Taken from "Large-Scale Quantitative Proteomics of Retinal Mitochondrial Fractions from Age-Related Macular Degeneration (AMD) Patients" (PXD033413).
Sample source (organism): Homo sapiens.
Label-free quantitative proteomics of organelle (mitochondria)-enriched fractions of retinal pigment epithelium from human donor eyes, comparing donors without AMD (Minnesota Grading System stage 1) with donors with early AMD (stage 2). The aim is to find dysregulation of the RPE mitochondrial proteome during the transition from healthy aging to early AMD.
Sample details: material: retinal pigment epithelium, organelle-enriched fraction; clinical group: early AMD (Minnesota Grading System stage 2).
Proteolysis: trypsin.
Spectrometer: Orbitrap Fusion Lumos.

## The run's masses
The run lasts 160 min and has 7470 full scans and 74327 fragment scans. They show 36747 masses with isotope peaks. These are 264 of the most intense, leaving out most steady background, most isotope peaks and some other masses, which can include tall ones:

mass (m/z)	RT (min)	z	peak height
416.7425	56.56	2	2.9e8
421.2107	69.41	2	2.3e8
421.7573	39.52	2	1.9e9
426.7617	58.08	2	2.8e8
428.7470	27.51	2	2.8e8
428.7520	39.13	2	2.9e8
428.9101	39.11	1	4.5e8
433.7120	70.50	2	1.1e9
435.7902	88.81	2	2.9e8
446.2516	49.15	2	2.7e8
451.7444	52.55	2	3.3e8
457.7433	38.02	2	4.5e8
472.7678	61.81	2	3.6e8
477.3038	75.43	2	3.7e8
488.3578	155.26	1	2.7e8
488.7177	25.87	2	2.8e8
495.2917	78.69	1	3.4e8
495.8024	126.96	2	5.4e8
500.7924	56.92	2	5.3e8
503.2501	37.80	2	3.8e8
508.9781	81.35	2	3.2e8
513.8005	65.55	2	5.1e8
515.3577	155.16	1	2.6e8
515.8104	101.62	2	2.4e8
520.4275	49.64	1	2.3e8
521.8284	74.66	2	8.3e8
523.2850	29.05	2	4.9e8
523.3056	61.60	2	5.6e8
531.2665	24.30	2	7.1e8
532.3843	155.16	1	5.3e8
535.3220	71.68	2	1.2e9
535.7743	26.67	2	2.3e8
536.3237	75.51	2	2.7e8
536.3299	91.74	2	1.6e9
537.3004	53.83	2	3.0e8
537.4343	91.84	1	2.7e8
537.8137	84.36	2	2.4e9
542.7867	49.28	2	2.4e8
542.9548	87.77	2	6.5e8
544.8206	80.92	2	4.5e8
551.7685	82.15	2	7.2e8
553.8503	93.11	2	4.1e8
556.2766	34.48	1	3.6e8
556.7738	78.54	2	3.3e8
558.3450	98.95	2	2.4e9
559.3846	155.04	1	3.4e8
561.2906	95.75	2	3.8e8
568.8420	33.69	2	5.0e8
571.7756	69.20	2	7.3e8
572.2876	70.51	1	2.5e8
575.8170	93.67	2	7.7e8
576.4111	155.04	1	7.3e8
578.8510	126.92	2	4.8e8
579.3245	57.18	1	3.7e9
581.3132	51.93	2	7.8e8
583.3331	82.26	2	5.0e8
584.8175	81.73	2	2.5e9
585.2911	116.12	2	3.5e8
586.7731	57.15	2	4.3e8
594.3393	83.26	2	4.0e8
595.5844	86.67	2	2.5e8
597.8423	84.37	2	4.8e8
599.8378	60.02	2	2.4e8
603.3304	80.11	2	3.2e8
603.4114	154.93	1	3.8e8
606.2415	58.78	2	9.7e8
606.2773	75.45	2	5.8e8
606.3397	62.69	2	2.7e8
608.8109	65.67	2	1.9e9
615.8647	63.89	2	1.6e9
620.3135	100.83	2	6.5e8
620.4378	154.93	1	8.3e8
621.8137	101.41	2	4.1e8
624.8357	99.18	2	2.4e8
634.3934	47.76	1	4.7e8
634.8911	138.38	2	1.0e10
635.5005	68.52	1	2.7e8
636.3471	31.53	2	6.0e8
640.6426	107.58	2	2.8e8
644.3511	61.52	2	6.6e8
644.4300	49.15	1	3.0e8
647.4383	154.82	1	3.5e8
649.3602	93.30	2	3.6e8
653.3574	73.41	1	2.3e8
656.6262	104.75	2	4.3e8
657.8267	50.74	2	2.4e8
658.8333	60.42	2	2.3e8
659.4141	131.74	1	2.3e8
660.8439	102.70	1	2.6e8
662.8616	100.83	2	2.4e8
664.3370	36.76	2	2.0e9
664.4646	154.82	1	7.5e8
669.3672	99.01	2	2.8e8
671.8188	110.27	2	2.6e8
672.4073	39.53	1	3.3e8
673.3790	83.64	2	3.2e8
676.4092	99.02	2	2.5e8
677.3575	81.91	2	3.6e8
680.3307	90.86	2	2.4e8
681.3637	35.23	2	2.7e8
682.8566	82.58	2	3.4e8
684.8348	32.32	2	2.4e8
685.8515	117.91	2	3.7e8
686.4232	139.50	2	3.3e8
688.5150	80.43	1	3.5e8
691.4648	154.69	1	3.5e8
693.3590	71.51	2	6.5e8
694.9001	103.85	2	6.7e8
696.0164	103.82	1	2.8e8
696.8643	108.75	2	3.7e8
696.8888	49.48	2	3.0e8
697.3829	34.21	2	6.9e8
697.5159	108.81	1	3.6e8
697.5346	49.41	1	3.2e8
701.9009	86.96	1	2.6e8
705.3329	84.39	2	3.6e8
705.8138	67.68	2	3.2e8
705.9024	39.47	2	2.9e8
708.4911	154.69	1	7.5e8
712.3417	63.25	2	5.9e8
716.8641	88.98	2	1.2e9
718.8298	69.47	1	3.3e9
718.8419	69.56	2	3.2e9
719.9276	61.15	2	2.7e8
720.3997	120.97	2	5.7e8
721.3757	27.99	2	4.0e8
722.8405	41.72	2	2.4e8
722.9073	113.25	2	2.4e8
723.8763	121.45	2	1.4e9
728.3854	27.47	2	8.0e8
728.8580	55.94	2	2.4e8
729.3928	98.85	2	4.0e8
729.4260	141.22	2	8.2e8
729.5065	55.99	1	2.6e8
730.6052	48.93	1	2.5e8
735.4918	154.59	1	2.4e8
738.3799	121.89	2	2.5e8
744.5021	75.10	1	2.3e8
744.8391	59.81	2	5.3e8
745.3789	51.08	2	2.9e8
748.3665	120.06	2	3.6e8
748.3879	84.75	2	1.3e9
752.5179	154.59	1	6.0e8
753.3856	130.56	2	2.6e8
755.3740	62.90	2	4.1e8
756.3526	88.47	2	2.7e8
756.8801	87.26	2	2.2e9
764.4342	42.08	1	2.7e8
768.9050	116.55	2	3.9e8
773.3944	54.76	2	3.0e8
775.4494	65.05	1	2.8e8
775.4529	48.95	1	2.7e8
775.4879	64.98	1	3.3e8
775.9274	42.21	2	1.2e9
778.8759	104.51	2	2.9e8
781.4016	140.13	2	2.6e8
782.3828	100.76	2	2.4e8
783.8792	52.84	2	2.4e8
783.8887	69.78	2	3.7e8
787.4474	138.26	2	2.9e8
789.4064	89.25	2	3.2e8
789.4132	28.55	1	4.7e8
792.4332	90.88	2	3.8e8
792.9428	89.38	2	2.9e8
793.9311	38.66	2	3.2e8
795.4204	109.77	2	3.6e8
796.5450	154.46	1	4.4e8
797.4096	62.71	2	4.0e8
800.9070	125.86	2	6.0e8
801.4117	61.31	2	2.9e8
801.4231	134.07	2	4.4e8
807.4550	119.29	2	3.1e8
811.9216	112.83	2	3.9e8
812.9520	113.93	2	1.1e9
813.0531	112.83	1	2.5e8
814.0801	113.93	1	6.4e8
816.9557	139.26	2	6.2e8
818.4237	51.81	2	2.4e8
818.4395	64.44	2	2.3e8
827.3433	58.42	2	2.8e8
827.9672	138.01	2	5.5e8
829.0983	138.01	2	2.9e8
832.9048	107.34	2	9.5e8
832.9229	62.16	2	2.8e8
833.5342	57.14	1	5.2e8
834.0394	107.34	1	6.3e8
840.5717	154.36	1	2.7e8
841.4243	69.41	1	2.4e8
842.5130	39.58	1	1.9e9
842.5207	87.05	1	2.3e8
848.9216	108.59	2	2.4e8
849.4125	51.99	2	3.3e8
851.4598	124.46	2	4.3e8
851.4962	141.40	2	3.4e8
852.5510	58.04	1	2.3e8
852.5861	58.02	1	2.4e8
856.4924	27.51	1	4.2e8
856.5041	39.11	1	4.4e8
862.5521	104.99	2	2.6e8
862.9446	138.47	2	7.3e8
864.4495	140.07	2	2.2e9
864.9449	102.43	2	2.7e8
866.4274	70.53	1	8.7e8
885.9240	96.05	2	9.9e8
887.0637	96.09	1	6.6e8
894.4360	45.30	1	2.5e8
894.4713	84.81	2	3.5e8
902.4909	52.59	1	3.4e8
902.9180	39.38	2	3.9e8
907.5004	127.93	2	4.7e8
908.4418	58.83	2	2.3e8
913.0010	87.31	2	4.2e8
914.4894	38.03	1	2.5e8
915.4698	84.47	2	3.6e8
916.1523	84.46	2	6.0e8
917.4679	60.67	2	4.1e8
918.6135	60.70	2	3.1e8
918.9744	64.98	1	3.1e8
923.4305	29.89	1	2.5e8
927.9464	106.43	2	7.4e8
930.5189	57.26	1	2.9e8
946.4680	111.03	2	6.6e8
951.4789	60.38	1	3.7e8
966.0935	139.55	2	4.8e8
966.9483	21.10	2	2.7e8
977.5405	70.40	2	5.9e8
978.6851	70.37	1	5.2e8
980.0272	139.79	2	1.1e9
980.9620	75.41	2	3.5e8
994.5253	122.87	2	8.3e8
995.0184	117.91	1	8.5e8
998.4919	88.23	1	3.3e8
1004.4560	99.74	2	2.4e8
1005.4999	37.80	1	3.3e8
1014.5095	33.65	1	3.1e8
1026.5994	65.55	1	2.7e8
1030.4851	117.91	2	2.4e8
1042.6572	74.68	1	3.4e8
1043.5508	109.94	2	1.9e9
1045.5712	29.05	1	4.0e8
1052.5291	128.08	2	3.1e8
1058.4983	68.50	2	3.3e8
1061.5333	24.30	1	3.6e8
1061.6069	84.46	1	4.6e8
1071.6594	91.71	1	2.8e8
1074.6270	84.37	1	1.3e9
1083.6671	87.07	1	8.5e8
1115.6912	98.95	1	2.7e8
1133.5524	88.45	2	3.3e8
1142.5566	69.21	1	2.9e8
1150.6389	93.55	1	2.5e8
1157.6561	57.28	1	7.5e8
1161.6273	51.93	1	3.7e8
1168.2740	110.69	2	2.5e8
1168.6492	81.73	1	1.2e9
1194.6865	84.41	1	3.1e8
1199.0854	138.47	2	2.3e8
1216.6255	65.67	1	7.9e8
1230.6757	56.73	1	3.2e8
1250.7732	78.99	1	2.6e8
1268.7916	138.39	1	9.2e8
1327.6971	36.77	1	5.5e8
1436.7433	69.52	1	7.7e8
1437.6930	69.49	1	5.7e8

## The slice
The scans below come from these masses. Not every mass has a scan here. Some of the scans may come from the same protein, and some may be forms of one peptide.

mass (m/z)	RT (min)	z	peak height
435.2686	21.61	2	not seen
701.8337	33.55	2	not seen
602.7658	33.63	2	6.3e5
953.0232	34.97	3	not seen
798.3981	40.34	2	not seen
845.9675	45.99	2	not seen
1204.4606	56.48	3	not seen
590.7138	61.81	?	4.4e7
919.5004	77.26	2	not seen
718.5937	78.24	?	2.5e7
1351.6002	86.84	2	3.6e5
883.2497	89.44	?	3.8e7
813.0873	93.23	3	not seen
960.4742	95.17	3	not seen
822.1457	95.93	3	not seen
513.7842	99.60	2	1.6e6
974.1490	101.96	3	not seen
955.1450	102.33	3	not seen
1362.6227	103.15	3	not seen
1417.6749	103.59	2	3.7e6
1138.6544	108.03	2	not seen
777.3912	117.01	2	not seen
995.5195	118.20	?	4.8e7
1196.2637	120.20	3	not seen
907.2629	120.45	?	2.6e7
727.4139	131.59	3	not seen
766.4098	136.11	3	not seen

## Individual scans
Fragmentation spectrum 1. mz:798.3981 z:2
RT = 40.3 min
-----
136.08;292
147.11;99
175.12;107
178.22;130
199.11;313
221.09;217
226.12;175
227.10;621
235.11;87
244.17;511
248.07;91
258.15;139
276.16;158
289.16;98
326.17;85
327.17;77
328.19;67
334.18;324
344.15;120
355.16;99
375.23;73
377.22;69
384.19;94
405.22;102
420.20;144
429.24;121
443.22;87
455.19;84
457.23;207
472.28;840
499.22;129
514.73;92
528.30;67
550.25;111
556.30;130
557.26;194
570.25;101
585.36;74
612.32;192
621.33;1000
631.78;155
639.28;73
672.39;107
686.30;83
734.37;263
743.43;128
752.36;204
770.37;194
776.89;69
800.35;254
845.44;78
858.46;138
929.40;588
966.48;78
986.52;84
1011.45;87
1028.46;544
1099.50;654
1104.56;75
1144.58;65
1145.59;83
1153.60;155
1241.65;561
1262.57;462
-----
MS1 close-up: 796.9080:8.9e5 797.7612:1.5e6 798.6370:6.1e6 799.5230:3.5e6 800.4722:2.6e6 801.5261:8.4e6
Fragment matches:
y1 +K: 147.11
y2 +E: 276.16
y3 +V: 375.23
y4 +P: 472.28
y5 +I: 585.36
y6 +S: 672.39
y7 +A: 743.43
y8 +D: 858.46
y9 +Q: 986.52
y11 +GT: 1144.58
y12 +P: 1241.65
y12^2: 621.33
y14^2 +PE: 734.37
b3 +GAP: 226.12
b4 +E: 355.16
b11: 1011.45
y2-H2O: 258.15
y12-H2O^2: 612.32
a4: 327.17
internal PVE: 326.17
internal PGTQ: 384.19
internal PGTQD: 499.22
internal PGTQDA: 570.25
y11 M+1: 1145.59
Peptide: GAPEPGTQDASIPVEK
Chance of being right: 99%
Alternative assignments: none found

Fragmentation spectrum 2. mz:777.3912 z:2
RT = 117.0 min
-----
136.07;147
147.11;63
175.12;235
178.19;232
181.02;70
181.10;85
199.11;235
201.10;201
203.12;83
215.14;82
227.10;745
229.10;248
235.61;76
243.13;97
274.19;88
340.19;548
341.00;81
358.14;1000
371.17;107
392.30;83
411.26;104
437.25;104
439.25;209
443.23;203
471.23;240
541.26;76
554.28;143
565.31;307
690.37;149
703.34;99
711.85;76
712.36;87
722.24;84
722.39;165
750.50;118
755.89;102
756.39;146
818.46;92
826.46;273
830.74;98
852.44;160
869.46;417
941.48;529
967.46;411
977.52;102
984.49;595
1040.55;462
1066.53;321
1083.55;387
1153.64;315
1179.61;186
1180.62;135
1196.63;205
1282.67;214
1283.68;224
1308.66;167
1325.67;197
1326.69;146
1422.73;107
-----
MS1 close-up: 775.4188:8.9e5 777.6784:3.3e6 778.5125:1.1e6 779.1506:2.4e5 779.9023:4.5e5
Fragment matches:
y1 +R: 175.12
y2 +V: 274.19
y3 +Y: 437.25
y4 +Q: 565.31
y5 +R[Deamidated]: 722.39
y6 +F: 869.46
y7 +D: 984.49
y8 +V: 1083.55
y9 +L: 1196.63
y10 +E: 1325.67
y11 +P: 1422.73
b2 +MP: 229.10
b3 +E: 358.14
b4 +L: 471.23
y6-NH3: 852.44
y7-NH3: 967.46
y8-NH3: 1066.53
y9-NH3: 1179.61
y10-NH3: 1308.66
y11-NH3^2: 703.34
a2: 201.10
a4: 443.23
internal PE-CO: 199.11
internal EL-CO: 215.14
internal PE: 227.10
internal EL: 243.13
internal PEL: 340.19
internal PELV: 439.25
internal PELVD: 554.28
immonium Y: 136.07
Peptide: MPELVDFR[Deamidated]QYVR
Chance of being right: 90%
Alternative assignments: none found

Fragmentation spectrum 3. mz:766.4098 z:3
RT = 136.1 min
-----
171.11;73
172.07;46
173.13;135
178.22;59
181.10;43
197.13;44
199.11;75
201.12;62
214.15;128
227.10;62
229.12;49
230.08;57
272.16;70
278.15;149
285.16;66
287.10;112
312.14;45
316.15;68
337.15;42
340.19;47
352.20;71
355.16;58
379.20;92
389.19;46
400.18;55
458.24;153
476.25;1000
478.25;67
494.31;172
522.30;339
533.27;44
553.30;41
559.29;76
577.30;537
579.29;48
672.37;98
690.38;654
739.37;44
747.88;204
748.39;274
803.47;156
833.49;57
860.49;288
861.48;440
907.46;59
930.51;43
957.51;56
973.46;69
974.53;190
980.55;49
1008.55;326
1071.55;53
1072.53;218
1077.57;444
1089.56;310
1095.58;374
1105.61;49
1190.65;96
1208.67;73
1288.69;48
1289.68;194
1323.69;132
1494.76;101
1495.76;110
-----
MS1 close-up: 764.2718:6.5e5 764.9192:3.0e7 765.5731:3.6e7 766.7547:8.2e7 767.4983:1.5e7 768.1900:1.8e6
Fragment matches:
y2 +MK: 278.15
y3 +T: 379.20
y4 +P: 476.25
y5 +T: 577.30
y6 +L: 690.38
y7 +L: 803.47
y8 +G: 860.49
y9 +N: 974.53
y10 +D: 1089.56
y12 +SI: 1289.68
b2 +GI: 171.11
b3 +T: 272.16
b5 +LH: 522.30
b7 +PE: 748.39
b8 +L: 861.48
b9 +F: 1008.55
b10 +S: 1095.58
b11 +I: 1208.67
b12 +D: 1323.69
b14 +NG: 1494.76
b14^2: 747.88
y3-H2O^2: 181.10
y4-H2O: 458.24
y5-H2O: 559.29
y6-H2O: 672.37
y9-NH3: 957.51
y10-H2O: 1071.55
y10-NH3: 1072.53
b10-H2O: 1077.57
b11-H2O: 1190.65
b14-NH3^2: 739.37
a5: 494.31
a8: 833.49
a9: 980.55
internal NG: 172.07
internal SI-CO: 173.13
internal TP: 199.11
internal SI: 201.12
internal PE: 227.10
internal ID: 229.12
internal DN: 230.08
internal NGL: 285.16
internal DNG: 287.10
internal SID: 316.15
internal PEL: 340.19
internal TLH: 352.20
internal IDNG: 400.18
b14 M+1: 1495.76
Peptide: GITLHPELFSIDNGLLTPTMK
Chance of being right: 99%
Alternative assignments: none found

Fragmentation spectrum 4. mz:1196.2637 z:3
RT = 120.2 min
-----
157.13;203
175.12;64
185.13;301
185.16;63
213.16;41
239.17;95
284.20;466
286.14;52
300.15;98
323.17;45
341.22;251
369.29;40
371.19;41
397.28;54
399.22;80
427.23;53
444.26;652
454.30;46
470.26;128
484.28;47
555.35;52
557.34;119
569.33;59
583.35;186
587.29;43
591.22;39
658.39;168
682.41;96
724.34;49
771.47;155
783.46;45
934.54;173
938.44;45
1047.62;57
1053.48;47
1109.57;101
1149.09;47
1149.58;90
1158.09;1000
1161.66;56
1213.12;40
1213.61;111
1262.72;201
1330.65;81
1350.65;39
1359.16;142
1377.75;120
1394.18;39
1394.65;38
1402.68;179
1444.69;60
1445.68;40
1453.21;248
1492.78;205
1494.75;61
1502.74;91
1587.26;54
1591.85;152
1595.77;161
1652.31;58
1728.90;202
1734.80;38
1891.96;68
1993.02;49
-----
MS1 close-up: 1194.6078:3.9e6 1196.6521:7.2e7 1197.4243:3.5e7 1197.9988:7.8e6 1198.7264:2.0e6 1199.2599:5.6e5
Fragment matches:
y1 +R: 175.12
y4 +PTA: 444.26
y5 +I: 557.34
y6 +T: 658.39
y7 +L: 771.47
y8 +Y: 934.54
y9 +L: 1047.62
y10 +N: 1161.66
y11 +T: 1262.72
y12 +D: 1377.75
y13 +D: 1492.78
y14 +V: 1591.85
y15 +H: 1728.90
y16 +Y: 1891.96
y17 +T: 1993.02
y19^2 +PQ: 1109.57
y20^2 +P: 1158.09
y23^2 +GC[Carbamidomethyl]Q: 1330.65
y24^2 +G: 1359.16
y25^2 +S: 1402.68
y26^2 +T: 1453.21
y27^2 +V: 1502.74
y29^2 +GE: 1595.77
y30^2 +I: 1652.31
b2 +AL: 185.13
b3 +V: 284.20
b4 +I: 397.28
b5 +G: 454.30
b6 +E: 583.35
b7 +V: 682.41
b8 +T: 783.46
y4-NH3: 427.23
y20-H2O^2: 1149.09
y20-NH3^2: 1149.58
y21-H2O^2: 1213.12
y21-NH3^2: 1213.61
y24-NH3^2: 1350.65
y26-NH3^2: 1444.69
y29-NH3^2: 1587.26
a2: 157.13
a4: 369.29
a6: 555.35
internal LV-CO: 185.16
internal LV: 213.16
internal GEV: 286.14
internal IGE: 300.15
internal QPP: 323.17
internal VIGE: 399.22
internal PPQTYH: 724.34
Peptide: ALVIGEVTSGGC[Carbamidomethyl]QPPQTYHVDDTNLYLTIPTAR
Chance of being right: 99%
Alternative assignments: none found

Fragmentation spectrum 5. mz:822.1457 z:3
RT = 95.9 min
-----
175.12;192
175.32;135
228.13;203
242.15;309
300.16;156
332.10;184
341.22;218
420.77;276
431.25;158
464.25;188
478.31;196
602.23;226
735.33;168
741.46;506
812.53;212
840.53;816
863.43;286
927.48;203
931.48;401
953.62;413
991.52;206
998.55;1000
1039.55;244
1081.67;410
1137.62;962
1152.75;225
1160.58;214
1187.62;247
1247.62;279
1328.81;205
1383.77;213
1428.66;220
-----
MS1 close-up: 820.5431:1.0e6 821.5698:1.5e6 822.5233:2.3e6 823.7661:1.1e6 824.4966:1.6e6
Fragment matches:
y8: 927.48
y8^2: 464.25
y10 +PL: 1137.62
y12 +VF: 1383.77
b7: 741.46
b8 +V: 840.53
b8^2: 420.77
b9 +I: 953.62
b10 +Q: 1081.67
internal QV: 228.13
internal IQ: 242.15
internal VIQ: 341.22
Peptide: RLLTSGIVIQVFPLHDSEALKK
Chance of being right: 90%
Alternative assignments: none found

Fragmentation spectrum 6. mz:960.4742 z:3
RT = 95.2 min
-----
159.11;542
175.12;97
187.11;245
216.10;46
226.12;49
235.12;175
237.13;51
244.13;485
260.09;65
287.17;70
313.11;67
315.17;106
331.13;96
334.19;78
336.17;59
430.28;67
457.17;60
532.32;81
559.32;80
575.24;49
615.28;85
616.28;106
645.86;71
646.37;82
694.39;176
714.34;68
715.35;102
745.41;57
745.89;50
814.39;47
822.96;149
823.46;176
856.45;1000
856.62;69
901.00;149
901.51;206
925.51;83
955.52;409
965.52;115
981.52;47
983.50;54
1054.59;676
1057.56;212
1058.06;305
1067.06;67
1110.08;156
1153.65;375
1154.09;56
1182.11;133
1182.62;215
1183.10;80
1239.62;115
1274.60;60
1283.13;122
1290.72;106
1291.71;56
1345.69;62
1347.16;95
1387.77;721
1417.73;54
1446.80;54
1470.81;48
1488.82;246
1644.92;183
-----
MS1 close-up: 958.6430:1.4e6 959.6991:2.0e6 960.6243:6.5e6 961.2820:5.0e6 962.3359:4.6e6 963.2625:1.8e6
Fragment matches:
y1 +R: 175.12
y4 +ALA: 430.28
y5 +E: 559.32
y8 +PAE: 856.45
y9 +V: 955.52
y10 +V: 1054.59
y11 +V: 1153.65
y12 +H: 1290.72
y12^2: 645.86
y13 +P: 1387.77
y13^2: 694.39
y14 +T: 1488.82
y16 +GV: 1644.92
y16^2: 822.96
y18^2 +GV: 901.00
y19^2 +E: 965.52
y21^2 +SW[Oxidation]: 1110.08
y23^2 +GS: 1182.11
y24^2 +D: 1239.62
y25^2 +S: 1283.13
y27^2 +GA: 1347.16
b2 +SV: 187.11
b3 +G: 244.13
b4 +A: 315.17
y6-NH3^2: 336.17
y14-H2O: 1470.81
y20-H2O^2: 1057.56
y20-NH3^2: 1058.06
y25-NH3^2: 1274.60
b3-H2O: 226.12
a2: 159.11
a4: 287.17
internal GAS: 216.10
internal PH: 235.12
internal SDG: 260.09
internal GASD: 331.13
internal PHV: 334.19
internal PHVVV: 532.32
y12^2 M+1: 646.37
y16^2 M+1: 823.46
y18^2 M+1: 901.51
y23^2 M+1: 1182.62
Peptide: SVGASDGSSW[Oxidation]EGVGVTPHVVVPAEEALAR
Chance of being right: 70%
Alternative assignments: none of these, 30%

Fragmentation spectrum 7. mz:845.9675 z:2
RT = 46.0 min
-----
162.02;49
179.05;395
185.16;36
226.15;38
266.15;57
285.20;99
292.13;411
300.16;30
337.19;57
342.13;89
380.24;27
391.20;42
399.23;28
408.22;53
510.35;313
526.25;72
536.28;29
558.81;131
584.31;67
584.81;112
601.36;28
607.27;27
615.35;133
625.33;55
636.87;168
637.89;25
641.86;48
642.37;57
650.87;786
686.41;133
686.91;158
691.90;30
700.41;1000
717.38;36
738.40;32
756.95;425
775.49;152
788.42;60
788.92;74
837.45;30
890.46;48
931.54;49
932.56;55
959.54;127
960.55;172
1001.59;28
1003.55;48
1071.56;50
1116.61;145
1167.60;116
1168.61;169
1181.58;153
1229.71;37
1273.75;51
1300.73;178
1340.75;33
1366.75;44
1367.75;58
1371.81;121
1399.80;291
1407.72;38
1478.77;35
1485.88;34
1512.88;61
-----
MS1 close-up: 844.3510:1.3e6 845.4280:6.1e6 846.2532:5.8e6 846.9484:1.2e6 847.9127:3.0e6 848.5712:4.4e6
Fragment matches:
y1 +C[Carbamidomethyl]: 179.05
y2 +I: 292.13
y3 +V: 391.20
y11: 1181.58
b2 +RK: 285.20
b4 +PK: 510.35
b7 +PPA: 775.49
b9 +PE: 1001.59
b10 +D: 1116.61
b10^2: 558.81
b11^2 +L: 615.35
b12 +A: 1300.73
b12^2: 650.87
b13 +V: 1399.80
b13^2: 700.41
b14 +I: 1512.88
b14^2: 756.95
b12-H2O^2: 641.86
a13: 1371.81
internal KP: 226.15
internal PPA: 266.15
internal DLA: 300.16
internal PED: 342.13
internal PEDLA: 526.25
internal PPAPED: 607.27
Peptide: RKPKPPAPEDLAVIC[Carbamidomethyl]
Chance of being right: 99%
Alternative assignments: none found

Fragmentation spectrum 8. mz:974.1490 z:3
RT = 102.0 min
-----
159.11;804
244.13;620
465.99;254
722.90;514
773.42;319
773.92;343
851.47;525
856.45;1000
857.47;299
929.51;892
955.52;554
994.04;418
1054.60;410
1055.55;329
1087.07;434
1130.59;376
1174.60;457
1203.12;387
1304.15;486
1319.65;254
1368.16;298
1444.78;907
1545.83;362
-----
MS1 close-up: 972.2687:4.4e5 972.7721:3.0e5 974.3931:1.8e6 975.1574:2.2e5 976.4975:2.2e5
Fragment matches:
y8: 856.45
y9 +V: 955.52
y10 +V: 1054.60
y13 +PH[Carbamidomethyl]V: 1444.78
y13^2: 722.90
y14 +T: 1545.83
y14^2: 773.42
y16^2 +GV: 851.47
y18^2 +GV: 929.51
y19^2 +E: 994.04
y20^2 +W: 1087.07
y21^2 +S: 1130.59
b3 +SVG: 244.13
a2: 159.11
y14^2 M+1: 773.92
Peptide: SVGASDGSSWEGVGVTPH[Carbamidomethyl]VVVPAEEALAR
Chance of being right: 40%
Alternative assignments: none of these, 60%

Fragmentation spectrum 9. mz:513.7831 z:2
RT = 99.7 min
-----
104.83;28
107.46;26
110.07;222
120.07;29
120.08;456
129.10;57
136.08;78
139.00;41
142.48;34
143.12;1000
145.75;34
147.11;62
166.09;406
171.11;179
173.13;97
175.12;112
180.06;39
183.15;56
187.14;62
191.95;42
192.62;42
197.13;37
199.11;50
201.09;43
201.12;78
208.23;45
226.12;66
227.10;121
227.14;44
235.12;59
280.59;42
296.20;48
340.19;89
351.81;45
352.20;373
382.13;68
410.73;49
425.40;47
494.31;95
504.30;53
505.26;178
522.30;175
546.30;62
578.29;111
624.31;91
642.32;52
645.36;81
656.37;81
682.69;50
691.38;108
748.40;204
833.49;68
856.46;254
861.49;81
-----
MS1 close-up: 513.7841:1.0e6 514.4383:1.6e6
Relative to scan 3, the neutral mass is about 1270.66 Da lighter. The peaks in common include that scan's b2, b5, b7 and b8.
Fragment matches:
y1 +F: 166.09
y4 +PEL: 505.26
y5 +H: 642.32
y7 +TL: 856.46
b2 +GI: 171.11
b5 +TLH: 522.30
b7 +PE: 748.40
b8 +L: 861.49
y5-H2O: 624.31
b5-H2O: 504.30
a2: 143.12
a5: 494.31
a8: 833.49
internal PE-CO: 199.11
internal PE: 227.10
internal HP: 235.12
internal PEL: 340.19
internal TLH: 352.20
immonium H: 110.07
immonium F: 120.08
Peptide: GITLHPELF
Chance of being right: 98%
Alternative assignments: none found

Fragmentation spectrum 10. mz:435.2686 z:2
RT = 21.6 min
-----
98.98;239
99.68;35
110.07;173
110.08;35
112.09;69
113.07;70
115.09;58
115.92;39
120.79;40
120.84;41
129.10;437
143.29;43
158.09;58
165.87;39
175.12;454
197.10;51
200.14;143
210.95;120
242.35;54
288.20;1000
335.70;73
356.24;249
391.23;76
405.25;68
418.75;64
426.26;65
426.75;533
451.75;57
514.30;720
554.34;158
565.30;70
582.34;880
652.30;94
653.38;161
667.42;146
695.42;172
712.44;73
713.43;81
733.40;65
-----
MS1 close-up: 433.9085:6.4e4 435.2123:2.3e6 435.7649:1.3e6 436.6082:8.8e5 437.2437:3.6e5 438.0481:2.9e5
Fragment matches:
y1 +R: 175.12
y2 +L: 288.20
y4 +PE: 514.30
y5^2 +R: 335.70
b2 +AK: 200.14
b3 +R: 356.24
b5 +PE: 582.34
b6 +L: 695.42
y1-NH3: 158.09
y5-NH3: 653.38
y6-NH3^2: 391.23
b5-NH3: 565.30
a5: 554.34
a6: 667.42
parent-H2O^2: 426.26
parent-NH3^2: 426.75
immonium R-NH3: 112.09
Peptide: AKRPELR
Chance of being right: 85%
Alternative assignments: none of these, 15%

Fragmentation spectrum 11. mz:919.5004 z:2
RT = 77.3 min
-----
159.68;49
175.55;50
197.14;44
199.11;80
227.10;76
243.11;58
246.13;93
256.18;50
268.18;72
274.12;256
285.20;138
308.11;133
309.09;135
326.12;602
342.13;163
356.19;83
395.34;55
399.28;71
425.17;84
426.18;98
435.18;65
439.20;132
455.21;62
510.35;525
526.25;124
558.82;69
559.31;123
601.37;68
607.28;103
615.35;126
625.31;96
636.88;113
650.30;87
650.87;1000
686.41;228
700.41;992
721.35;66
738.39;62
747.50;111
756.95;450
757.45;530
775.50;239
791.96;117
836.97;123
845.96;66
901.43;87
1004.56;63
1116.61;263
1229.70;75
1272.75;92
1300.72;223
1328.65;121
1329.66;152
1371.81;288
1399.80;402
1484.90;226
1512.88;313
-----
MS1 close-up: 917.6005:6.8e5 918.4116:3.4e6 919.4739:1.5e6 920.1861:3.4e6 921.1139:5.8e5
Compared with scan 7, this peptide measures about 147.07 Da heavier. Shared peaks include scan 7's b10^2, b11^2, b12, b12^2, b13, b13^2, b14 and b14^2. Shifted by that mass: scan 7's y1 to 326.12 (y2 here), y2 to 439.20 (y3 here), y11 to 1328.65 (y12 here).
Fragment matches:
y2 +C[Carbamidomethyl]F: 326.12
y3 +I: 439.20
y12: 1328.65
b2 +RK: 285.20
b4 +PK: 510.35
b7 +PPA: 775.50
b10 +PED: 1116.61
b10^2: 558.82
b11 +L: 1229.70
b11^2: 615.35
b12 +A: 1300.72
b12^2: 650.87
b13 +V: 1399.80
b13^2: 700.41
b14 +I: 1512.88
b14^2: 756.95
b15^2 +C[Carbamidomethyl]: 836.97
y2-H2O: 308.11
b2-NH3: 268.18
a12: 1272.75
a13: 1371.81
internal PE-CO: 199.11
internal PE: 227.10
internal IC[Carbamidomethyl]-CO: 246.13
internal IC[Carbamidomethyl]: 274.12
internal PED: 342.13
internal PEDL: 455.21
internal PEDLA: 526.25
internal PPAPED: 607.28
b14^2 M+1: 757.45
y12 M+1: 1329.66
Peptide: RKPKPPAPEDLAVIC[Carbamidomethyl]F
Chance of being right: 99%
Alternative assignments: none found

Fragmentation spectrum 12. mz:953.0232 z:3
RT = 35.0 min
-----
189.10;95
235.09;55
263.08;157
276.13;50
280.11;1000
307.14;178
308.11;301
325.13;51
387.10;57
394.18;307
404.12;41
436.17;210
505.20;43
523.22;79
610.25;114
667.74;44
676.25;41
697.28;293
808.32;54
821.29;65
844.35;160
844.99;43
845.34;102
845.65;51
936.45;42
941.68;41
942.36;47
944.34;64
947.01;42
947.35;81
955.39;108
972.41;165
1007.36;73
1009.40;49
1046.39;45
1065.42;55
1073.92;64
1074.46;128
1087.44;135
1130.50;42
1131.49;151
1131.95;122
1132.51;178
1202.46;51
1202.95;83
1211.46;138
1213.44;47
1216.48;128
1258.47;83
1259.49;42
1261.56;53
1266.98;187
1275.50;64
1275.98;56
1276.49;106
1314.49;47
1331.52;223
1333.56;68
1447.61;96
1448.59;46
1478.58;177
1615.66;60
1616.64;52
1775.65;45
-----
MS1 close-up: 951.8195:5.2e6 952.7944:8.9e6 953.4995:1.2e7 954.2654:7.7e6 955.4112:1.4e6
Fragment matches:
y2 +C[Carbamidomethyl]K: 307.14
y3 +S: 394.18
y4 +E: 523.22
y5 +S: 610.25
y6 +S: 697.28
y7 +F: 844.35
y8 +Q: 972.41
y9 +D: 1087.44
y10 +E: 1216.48
y11 +D: 1331.52
y12 +F: 1478.58
y13 +H: 1615.66
y13^2: 808.32
y14 +C[Carbamidomethyl]: 1775.65
y16^2 +NK: 1009.40
y17^2 +E: 1073.92
y19^2 +C[Carbamidomethyl]D: 1211.46
y20^2 +Q: 1275.50
b2 +C[Carbamidomethyl]F: 308.11
b3 +Q: 436.17
b12^2: 821.29
b15^2 +EDQ: 1007.36
b20^2: 1275.98
y4-H2O: 505.20
y8-NH3: 955.39
y11-NH3: 1314.49
y17-NH3^2: 1065.42
y19-H2O^2: 1202.46
y19-NH3^2: 1202.95
b20-H2O^2: 1266.98
a2: 280.11
parent-H2O^3: 947.01
parent-NH3^3: 947.35
internal FQ: 276.13
internal QC[Carbamidomethyl]D: 404.12
b20^2 M+1: 1276.49
Peptide: C[Carbamidomethyl]FQC[Carbamidomethyl]DENKC[Carbamidomethyl]HFDEDQFSSESC[Carbamidomethyl]K
Chance of being right: 99%
Alternative assignments: none found

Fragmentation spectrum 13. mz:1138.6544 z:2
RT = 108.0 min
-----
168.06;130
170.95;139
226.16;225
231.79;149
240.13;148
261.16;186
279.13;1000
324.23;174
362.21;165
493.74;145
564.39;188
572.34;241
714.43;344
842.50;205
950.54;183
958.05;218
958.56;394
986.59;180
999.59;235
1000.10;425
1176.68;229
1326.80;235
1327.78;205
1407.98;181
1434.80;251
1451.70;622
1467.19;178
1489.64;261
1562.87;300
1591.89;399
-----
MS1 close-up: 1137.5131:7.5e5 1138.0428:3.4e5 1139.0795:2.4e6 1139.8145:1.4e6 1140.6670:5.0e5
Fragment matches:
y2 +PY: 279.13
y6: 714.43
y7 +K: 842.50
y13: 1591.89
y16^2 +PLL: 958.05
b2 +IF: 261.16
b3 +T: 362.21
b5 +PL: 572.34
b8 +LHQ: 950.54
b12: 1434.80
b13 +K: 1562.87
b17^2: 999.59
internal KP: 226.16
Peptide: IFTPLLHQIELEKPKPIPY
Chance of being right: 90%
Alternative assignments: none found

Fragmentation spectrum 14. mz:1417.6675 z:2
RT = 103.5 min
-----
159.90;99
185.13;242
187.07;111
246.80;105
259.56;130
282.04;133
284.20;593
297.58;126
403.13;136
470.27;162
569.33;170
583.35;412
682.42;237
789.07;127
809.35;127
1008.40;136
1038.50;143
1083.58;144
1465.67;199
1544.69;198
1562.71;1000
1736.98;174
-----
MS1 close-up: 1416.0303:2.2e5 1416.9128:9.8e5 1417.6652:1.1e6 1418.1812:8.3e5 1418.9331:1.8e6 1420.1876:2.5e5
Against scan 4, this peptide measures about 752.45 Da lighter. Shared peaks include scan 4's b2, b3, b6 and b7.
Fragment matches:
y12: 1465.67
y13 +P: 1562.71
b2 +AL: 185.13
b3 +V: 284.20
b6 +IGE: 583.35
b7 +V: 682.42
y13-H2O: 1544.69
internal GE: 187.07
Peptide: ALVIGEVTSGGC[Carbamidomethyl]QPPQTYHVDDTNLY
Chance of being right: 60%
Alternative assignments: none of these, 40%

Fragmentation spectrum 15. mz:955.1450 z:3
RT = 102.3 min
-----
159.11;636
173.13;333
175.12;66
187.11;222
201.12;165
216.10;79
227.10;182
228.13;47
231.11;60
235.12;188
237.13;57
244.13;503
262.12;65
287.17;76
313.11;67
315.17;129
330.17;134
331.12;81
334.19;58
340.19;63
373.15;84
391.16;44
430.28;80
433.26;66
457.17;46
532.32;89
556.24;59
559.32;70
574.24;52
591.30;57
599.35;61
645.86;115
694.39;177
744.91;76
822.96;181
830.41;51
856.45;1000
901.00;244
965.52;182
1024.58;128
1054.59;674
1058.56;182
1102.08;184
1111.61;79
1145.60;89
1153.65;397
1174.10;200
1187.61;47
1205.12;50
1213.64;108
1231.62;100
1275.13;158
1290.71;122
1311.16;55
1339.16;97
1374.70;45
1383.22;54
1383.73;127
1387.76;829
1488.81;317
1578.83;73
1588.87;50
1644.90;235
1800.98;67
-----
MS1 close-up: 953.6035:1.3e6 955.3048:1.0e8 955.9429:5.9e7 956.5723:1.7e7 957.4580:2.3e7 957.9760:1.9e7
Fragment matches:
y1 +R: 175.12
y4 +ALA: 430.28
y5 +E: 559.32
y8 +PAE: 856.45
y10 +VV: 1054.59
y11 +V: 1153.65
y12 +H: 1290.71
y12^2: 645.86
y13 +P: 1387.76
y13^2: 694.39
y14 +T: 1488.81
y14^2: 744.91
y16 +GV: 1644.90
y16^2: 822.96
y18 +GV: 1800.98
y18^2: 901.00
y19^2 +E: 965.52
y20^2 +W: 1058.56
y21^2 +S: 1102.08
y22^2 +S: 1145.60
y23^2 +G: 1174.10
y24^2 +D: 1231.62
y25^2 +S: 1275.13
y27^2 +GA: 1339.16
b2 +SV: 187.11
b3 +G: 244.13
b4 +A: 315.17
b7 +SDG: 574.24
b7-H2O: 556.24
a2: 159.11
a4: 287.17
internal VT-CO: 173.13
internal VT: 201.12
internal GAS: 216.10
internal VGA: 228.13
internal PH: 235.12
internal HV: 237.13
internal GASD: 331.12
internal PHV: 334.19
internal WEG: 373.15
internal PHVV: 433.26
internal PHVVV: 532.32
Peptide: SVGASDGSSWEGVGVTPHVVVPAEEALAR
Chance of being right: 99%
Alternative assignments: none found

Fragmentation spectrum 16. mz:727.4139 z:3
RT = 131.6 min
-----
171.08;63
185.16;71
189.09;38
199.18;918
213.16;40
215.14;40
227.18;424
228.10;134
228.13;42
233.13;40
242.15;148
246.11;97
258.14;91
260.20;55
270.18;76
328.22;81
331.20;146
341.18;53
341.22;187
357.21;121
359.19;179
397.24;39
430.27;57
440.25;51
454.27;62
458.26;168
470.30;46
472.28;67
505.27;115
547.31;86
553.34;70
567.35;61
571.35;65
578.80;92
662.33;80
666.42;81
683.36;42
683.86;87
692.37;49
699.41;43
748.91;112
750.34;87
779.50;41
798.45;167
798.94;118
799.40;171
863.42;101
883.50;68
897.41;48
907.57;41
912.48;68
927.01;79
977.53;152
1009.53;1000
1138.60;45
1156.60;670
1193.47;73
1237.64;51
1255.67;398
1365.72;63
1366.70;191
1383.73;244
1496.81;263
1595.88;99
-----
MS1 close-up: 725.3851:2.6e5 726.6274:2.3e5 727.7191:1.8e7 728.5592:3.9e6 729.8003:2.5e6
Fragment matches:
y2 +LK: 260.20
y5 +SEA: 547.31
y6 +D: 662.33
y7 +H: 799.40
y8 +L: 912.48
y9 +P: 1009.53
y9^2: 505.27
y10 +F: 1156.60
y10^2: 578.80
y11 +V: 1255.67
y12 +Q: 1383.73
y12^2: 692.37
y13 +I: 1496.81
y13^2: 748.91
y14 +V: 1595.88
y14^2: 798.45
y16^2 +GI: 883.50
y17^2 +S: 927.01
y18^2 +T: 977.53
b2 +LL: 227.18
b3 +T: 328.22
b5 +SG: 472.28
y10-H2O: 1138.60
y12-H2O: 1365.72
y12-NH3: 1366.70
y12-H2O^2: 683.36
y12-NH3^2: 683.86
b4-H2O: 397.24
b5-H2O: 454.27
b6-H2O: 567.35
b7-H2O: 666.42
b8-H2O: 779.50
b9-H2O: 907.57
a2: 199.18
internal TS-H2O: 171.08
internal IV-CO: 185.16
internal TS: 189.09
internal IV: 213.16
internal LT: 215.14
internal TSG-H2O: 228.10
internal QV: 228.13
internal IQ: 242.15
internal TSG: 246.11
internal SGI: 258.14
internal GIV: 270.18
internal VIQ: 341.22
internal SGIV: 357.21
internal LTSG: 359.19
Peptide: LLTSGIVIQVFPLHDSEALK
Chance of being right: 99%
Alternative assignments: none found

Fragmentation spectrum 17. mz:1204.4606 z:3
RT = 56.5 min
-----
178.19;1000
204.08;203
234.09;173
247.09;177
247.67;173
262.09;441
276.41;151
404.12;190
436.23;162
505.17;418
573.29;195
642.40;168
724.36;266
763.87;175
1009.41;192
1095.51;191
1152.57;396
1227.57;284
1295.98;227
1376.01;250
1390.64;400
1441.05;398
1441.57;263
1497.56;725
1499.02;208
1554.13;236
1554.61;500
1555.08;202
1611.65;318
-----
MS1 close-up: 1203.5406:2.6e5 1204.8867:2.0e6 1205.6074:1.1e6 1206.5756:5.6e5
Fragment matches:
y4: 436.23
y5 +H: 573.29
y21^2: 1376.01
y23^2 +NE: 1497.56
y24^2 +I: 1554.13
y25^2 +D: 1611.65
b2 +TC[Carbamidomethyl]: 262.09
b4 +QD: 505.17
y12-NH3: 1554.61
a2: 234.09
internal C[Carbamidomethyl]QD: 404.12
Peptide: TC[Carbamidomethyl]QDINEC[Carbamidomethyl]ETTNEC[Carbamidomethyl]REDEMC[Carbamidomethyl]WNYHGGFR
Chance of being right: 90%
Alternative assignments: none found

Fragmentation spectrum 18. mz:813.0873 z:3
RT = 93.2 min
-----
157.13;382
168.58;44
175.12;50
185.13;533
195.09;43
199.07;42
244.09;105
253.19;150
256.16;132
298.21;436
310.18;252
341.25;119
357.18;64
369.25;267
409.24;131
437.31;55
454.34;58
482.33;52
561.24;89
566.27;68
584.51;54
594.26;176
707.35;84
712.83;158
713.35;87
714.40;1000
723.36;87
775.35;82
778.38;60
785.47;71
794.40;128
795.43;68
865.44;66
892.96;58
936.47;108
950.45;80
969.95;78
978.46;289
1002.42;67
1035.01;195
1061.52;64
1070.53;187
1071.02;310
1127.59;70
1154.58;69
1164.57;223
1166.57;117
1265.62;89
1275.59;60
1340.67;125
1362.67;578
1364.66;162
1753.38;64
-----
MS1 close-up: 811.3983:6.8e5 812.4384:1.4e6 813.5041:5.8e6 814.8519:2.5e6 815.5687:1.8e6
Fragment matches:
y2 +YK: 310.18
y3 +V: 409.24
y6 +ANE: 723.36
y7 +A: 794.40
y8 +A: 865.44
y9 +A: 936.47
y11 +PM: 1164.57
y12 +T: 1265.62
y13 +P: 1362.67
y19^2: 978.46
y20^2 +L: 1035.01
y21^2 +A: 1070.53
b2 +LA: 185.13
b3 +I: 298.21
b4 +A: 369.25
b5 +L: 482.33
y19-NH3^2: 969.95
y21-H2O^2: 1061.52
a2: 157.13
a4: 341.25
a5: 454.34
internal NE: 244.09
internal AIA: 256.16
internal ALGD: 357.18
y21^2 M+1: 1071.02
Peptide: LAIALGDAVNHPTPMAAAANEVYK
Chance of being right: 99%
Alternative assignments: none found

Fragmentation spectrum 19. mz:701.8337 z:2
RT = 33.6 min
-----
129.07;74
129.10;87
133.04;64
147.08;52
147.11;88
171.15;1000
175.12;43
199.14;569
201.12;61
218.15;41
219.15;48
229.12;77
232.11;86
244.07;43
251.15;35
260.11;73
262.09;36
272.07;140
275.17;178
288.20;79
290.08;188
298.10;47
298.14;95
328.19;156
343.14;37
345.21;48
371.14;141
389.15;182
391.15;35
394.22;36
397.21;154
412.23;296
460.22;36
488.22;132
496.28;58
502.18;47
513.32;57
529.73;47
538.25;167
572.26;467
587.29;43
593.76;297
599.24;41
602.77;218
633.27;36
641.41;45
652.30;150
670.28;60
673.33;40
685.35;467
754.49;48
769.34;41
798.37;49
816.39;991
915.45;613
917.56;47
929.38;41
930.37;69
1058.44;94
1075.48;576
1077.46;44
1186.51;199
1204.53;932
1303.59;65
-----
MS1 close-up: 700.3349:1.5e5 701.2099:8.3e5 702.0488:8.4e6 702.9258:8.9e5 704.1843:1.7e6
Fragment matches:
y1 +K: 147.11
y2 +A: 218.15
y3 +G: 275.17
y4 +H: 412.23
y5 +C[Carbamidomethyl]: 572.26
y6 +L: 685.35
y7 +M: 816.39
y8 +V: 915.45
y9 +C[Carbamidomethyl]: 1075.48
y9^2: 538.25
y10 +E: 1204.53
y10^2: 602.77
y11 +V: 1303.59
y11^2: 652.30
b2 +VV: 199.14
b3 +E: 328.19
b4 +C[Carbamidomethyl]: 488.22
b5 +V: 587.29
y1-H2O: 129.10
y2-NH3: 201.12
y4-H2O: 394.22
y9-NH3^2: 529.73
y10-H2O: 1186.51
y10-H2O^2: 593.76
a2: 171.15
a4: 460.22
internal GA: 129.07
internal VE: 229.12
internal C[Carbamidomethyl]V-CO: 232.11
internal C[Carbamidomethyl]V: 260.11
internal EC[Carbamidomethyl]-CO: 262.09
internal EC[Carbamidomethyl]-H2O: 272.07
internal EC[Carbamidomethyl]: 290.08
internal C[Carbamidomethyl]H: 298.10
internal VEC[Carbamidomethyl]-H2O: 371.14
internal VEC[Carbamidomethyl]: 389.15
internal C[Carbamidomethyl]VM: 391.15
immonium C(cam): 133.04
Peptide: VVEC[Carbamidomethyl]VMLC[Carbamidomethyl]HGAK
Chance of being right: 99%
Alternative assignments: none found

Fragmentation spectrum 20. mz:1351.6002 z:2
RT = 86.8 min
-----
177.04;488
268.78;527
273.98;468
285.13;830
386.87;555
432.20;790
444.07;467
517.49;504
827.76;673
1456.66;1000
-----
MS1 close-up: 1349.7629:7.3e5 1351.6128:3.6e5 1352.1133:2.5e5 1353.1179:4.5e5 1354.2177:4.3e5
Fragment matches:
y13: 1456.66
b2 +FH: 285.13
b3 +F: 432.20
Peptide: FHFQGPC[Carbamidomethyl]GTTLPEALAC[Carbamidomethyl]HENETVS
Chance of being right: 60%
Alternative assignments: none of these, 40%

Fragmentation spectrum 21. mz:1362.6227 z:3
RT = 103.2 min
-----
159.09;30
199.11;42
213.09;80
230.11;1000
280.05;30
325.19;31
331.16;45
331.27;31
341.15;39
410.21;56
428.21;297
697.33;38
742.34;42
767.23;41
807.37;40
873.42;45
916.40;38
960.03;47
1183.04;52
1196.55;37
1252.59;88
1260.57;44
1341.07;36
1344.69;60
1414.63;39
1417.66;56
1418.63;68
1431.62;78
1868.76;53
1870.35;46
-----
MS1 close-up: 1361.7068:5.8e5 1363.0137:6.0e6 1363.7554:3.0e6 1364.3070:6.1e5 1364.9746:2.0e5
Fragment matches:
y2 +PN: 230.11
y3 +T: 331.16
y4 +P: 428.21
y8: 742.34
y14: 1252.59
b13: 1431.62
b26^2: 1417.66
y2-NH3: 213.09
y4-H2O: 410.21
internal PT: 199.11
internal LGPG: 325.19
immonium W: 159.09
Peptide: WQNKDDQGSTVGN[Deamidated]GDQHPLGLDEDLLGPGVAEGEGAPTPN
Chance of being right: 25%
Alternative assignments: WQN[Deamidated]KDDQGSTVGNGDQHPLGLDEDLLGPGVAEGEGAPTPN, 20%; WQNKDDQ[Deamidated]GSTVGNGDQHPLGLDEDLLGPGVAEGEGAPTPN, 5%; WQ[Deamidated]NKDDQGSTVGNGDQHPLGLDEDLLGPGVAEGEGAPTPN, 5%; none of these, 45%

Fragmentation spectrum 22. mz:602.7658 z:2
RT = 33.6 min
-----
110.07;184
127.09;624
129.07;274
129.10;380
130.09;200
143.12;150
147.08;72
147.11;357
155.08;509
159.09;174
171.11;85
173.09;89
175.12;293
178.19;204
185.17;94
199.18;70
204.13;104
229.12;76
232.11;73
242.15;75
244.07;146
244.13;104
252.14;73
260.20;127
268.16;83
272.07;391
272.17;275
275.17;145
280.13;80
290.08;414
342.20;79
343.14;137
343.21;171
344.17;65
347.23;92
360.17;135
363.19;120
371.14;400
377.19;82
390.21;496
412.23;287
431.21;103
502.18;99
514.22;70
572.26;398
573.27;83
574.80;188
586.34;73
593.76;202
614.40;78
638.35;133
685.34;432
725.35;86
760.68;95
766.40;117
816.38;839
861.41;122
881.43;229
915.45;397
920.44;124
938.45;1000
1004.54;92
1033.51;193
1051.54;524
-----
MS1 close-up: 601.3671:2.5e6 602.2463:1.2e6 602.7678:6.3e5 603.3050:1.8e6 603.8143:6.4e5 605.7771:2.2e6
Compared with scan 19, this peptide measures about 198.14 Da lighter. The peaks in common include that scan's y1, y3, y4, y5, y6, y7 and y8. Moved by the same mass: that scan's b4 to 290.08 (b2 here).
Fragment matches:
y1 +K: 147.11
y3 +GA: 275.17
y4 +H: 412.23
y5 +C[Carbamidomethyl]: 572.26
y6 +L: 685.34
y7 +M: 816.38
y8 +V: 915.45
b2 +EC[Carbamidomethyl]: 290.08
y1-H2O: 129.10
y1-NH3: 130.09
b2-H2O: 272.07
b3-H2O: 371.14
parent-H2O^2: 593.76
immonium H: 110.07
Peptide: EC[Carbamidomethyl]VMLC[Carbamidomethyl]HGAK
Chance of being right: 99%
Alternative assignments: none found

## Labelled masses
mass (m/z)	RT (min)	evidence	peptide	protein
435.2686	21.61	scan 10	AKRPELR	ACSL1 (or a close relative)
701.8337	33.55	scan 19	VVEC[Carbamidomethyl]VMLC[Carbamidomethyl]HGAK	ACSL1
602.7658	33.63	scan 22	EC[Carbamidomethyl]VMLC[Carbamidomethyl]HGAK	ACSL1
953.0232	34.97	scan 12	C[Carbamidomethyl]FQC[Carbamidomethyl]DENKC[Carbamidomethyl]HFDEDQFSSESC[Carbamidomethyl]K	ITGB8
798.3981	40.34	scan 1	GAPEPGTQDASIPVEK	SIRT5
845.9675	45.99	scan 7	RKPKPPAPEDLAVIC[Carbamidomethyl]	ACSL1
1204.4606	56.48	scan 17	TC[Carbamidomethyl]QDINEC[Carbamidomethyl]ETTNEC[Carbamidomethyl]REDEMC[Carbamidomethyl]WNYHGGFR	EFEMP1
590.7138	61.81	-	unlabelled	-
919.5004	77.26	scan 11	RKPKPPAPEDLAVIC[Carbamidomethyl]F	ACSL1
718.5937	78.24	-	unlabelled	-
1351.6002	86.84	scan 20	FHFQGPC[Carbamidomethyl]GTTLPEALAC[Carbamidomethyl]HENETVS (uncertain)	SIRT5, if the peptide is right
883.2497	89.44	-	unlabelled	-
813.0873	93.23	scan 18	LAIALGDAVNHPTPMAAAANEVYK	GLYR1
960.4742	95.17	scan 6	SVGASDGSSW[Oxidation]EGVGVTPHVVVPAEEALAR (uncertain)	RBP3, if the peptide is right
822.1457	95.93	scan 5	RLLTSGIVIQVFPLHDSEALKK	ANO10
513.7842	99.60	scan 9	GITLHPELF	ACSL1
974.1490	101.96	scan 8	SVGASDGSSWEGVGVTPH[Carbamidomethyl]VVVPAEEALAR (only a guess)	RBP3, if the peptide is right
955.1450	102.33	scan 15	SVGASDGSSWEGVGVTPHVVVPAEEALAR	RBP3
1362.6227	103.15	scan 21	WQNKDDQGSTVGN[Deamidated]GDQHPLGLDEDLLGPGVAEGEGAPTPN (only a guess)	PTDSS2, if the peptide is right
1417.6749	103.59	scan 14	ALVIGEVTSGGC[Carbamidomethyl]QPPQTYHVDDTNLY (uncertain)	RBP3, if the peptide is right
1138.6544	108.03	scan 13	IFTPLLHQIELEKPKPIPY	G6PD
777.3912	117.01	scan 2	MPELVDFR[Deamidated]QYVR	ACSL1
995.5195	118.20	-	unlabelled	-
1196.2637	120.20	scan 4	ALVIGEVTSGGC[Carbamidomethyl]QPPQTYHVDDTNLYLTIPTAR	RBP3
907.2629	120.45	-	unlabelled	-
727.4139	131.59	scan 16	LLTSGIVIQVFPLHDSEALK	ANO10
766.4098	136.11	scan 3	GITLHPELFSIDNGLLTPTMK	ACSL1

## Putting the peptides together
- Scans 2, 3, 7, 9, 10, 11, 19 and 22: 8 peptides of Long-chain-fatty-acid--CoA ligase 1 (ACSL1, P33121). These scans cover residues 12-23, 260-275, 329-340 and 655-682 of its 698 residues. 1 of the peptides could also come from a close relative.
- Scans 4 and 15: 2 peptides of Retinol-binding protein 3 (RBP3, P10745). These scans cover residues 1164-1225 of its 1247 residues. Scans 6, 8 and 14 may belong here too.
- Scans 5 and 16: 2 peptides of Anoctamin-10 (ANO10, Q9NW15). These scans cover residues 160-181 of its 660 residues.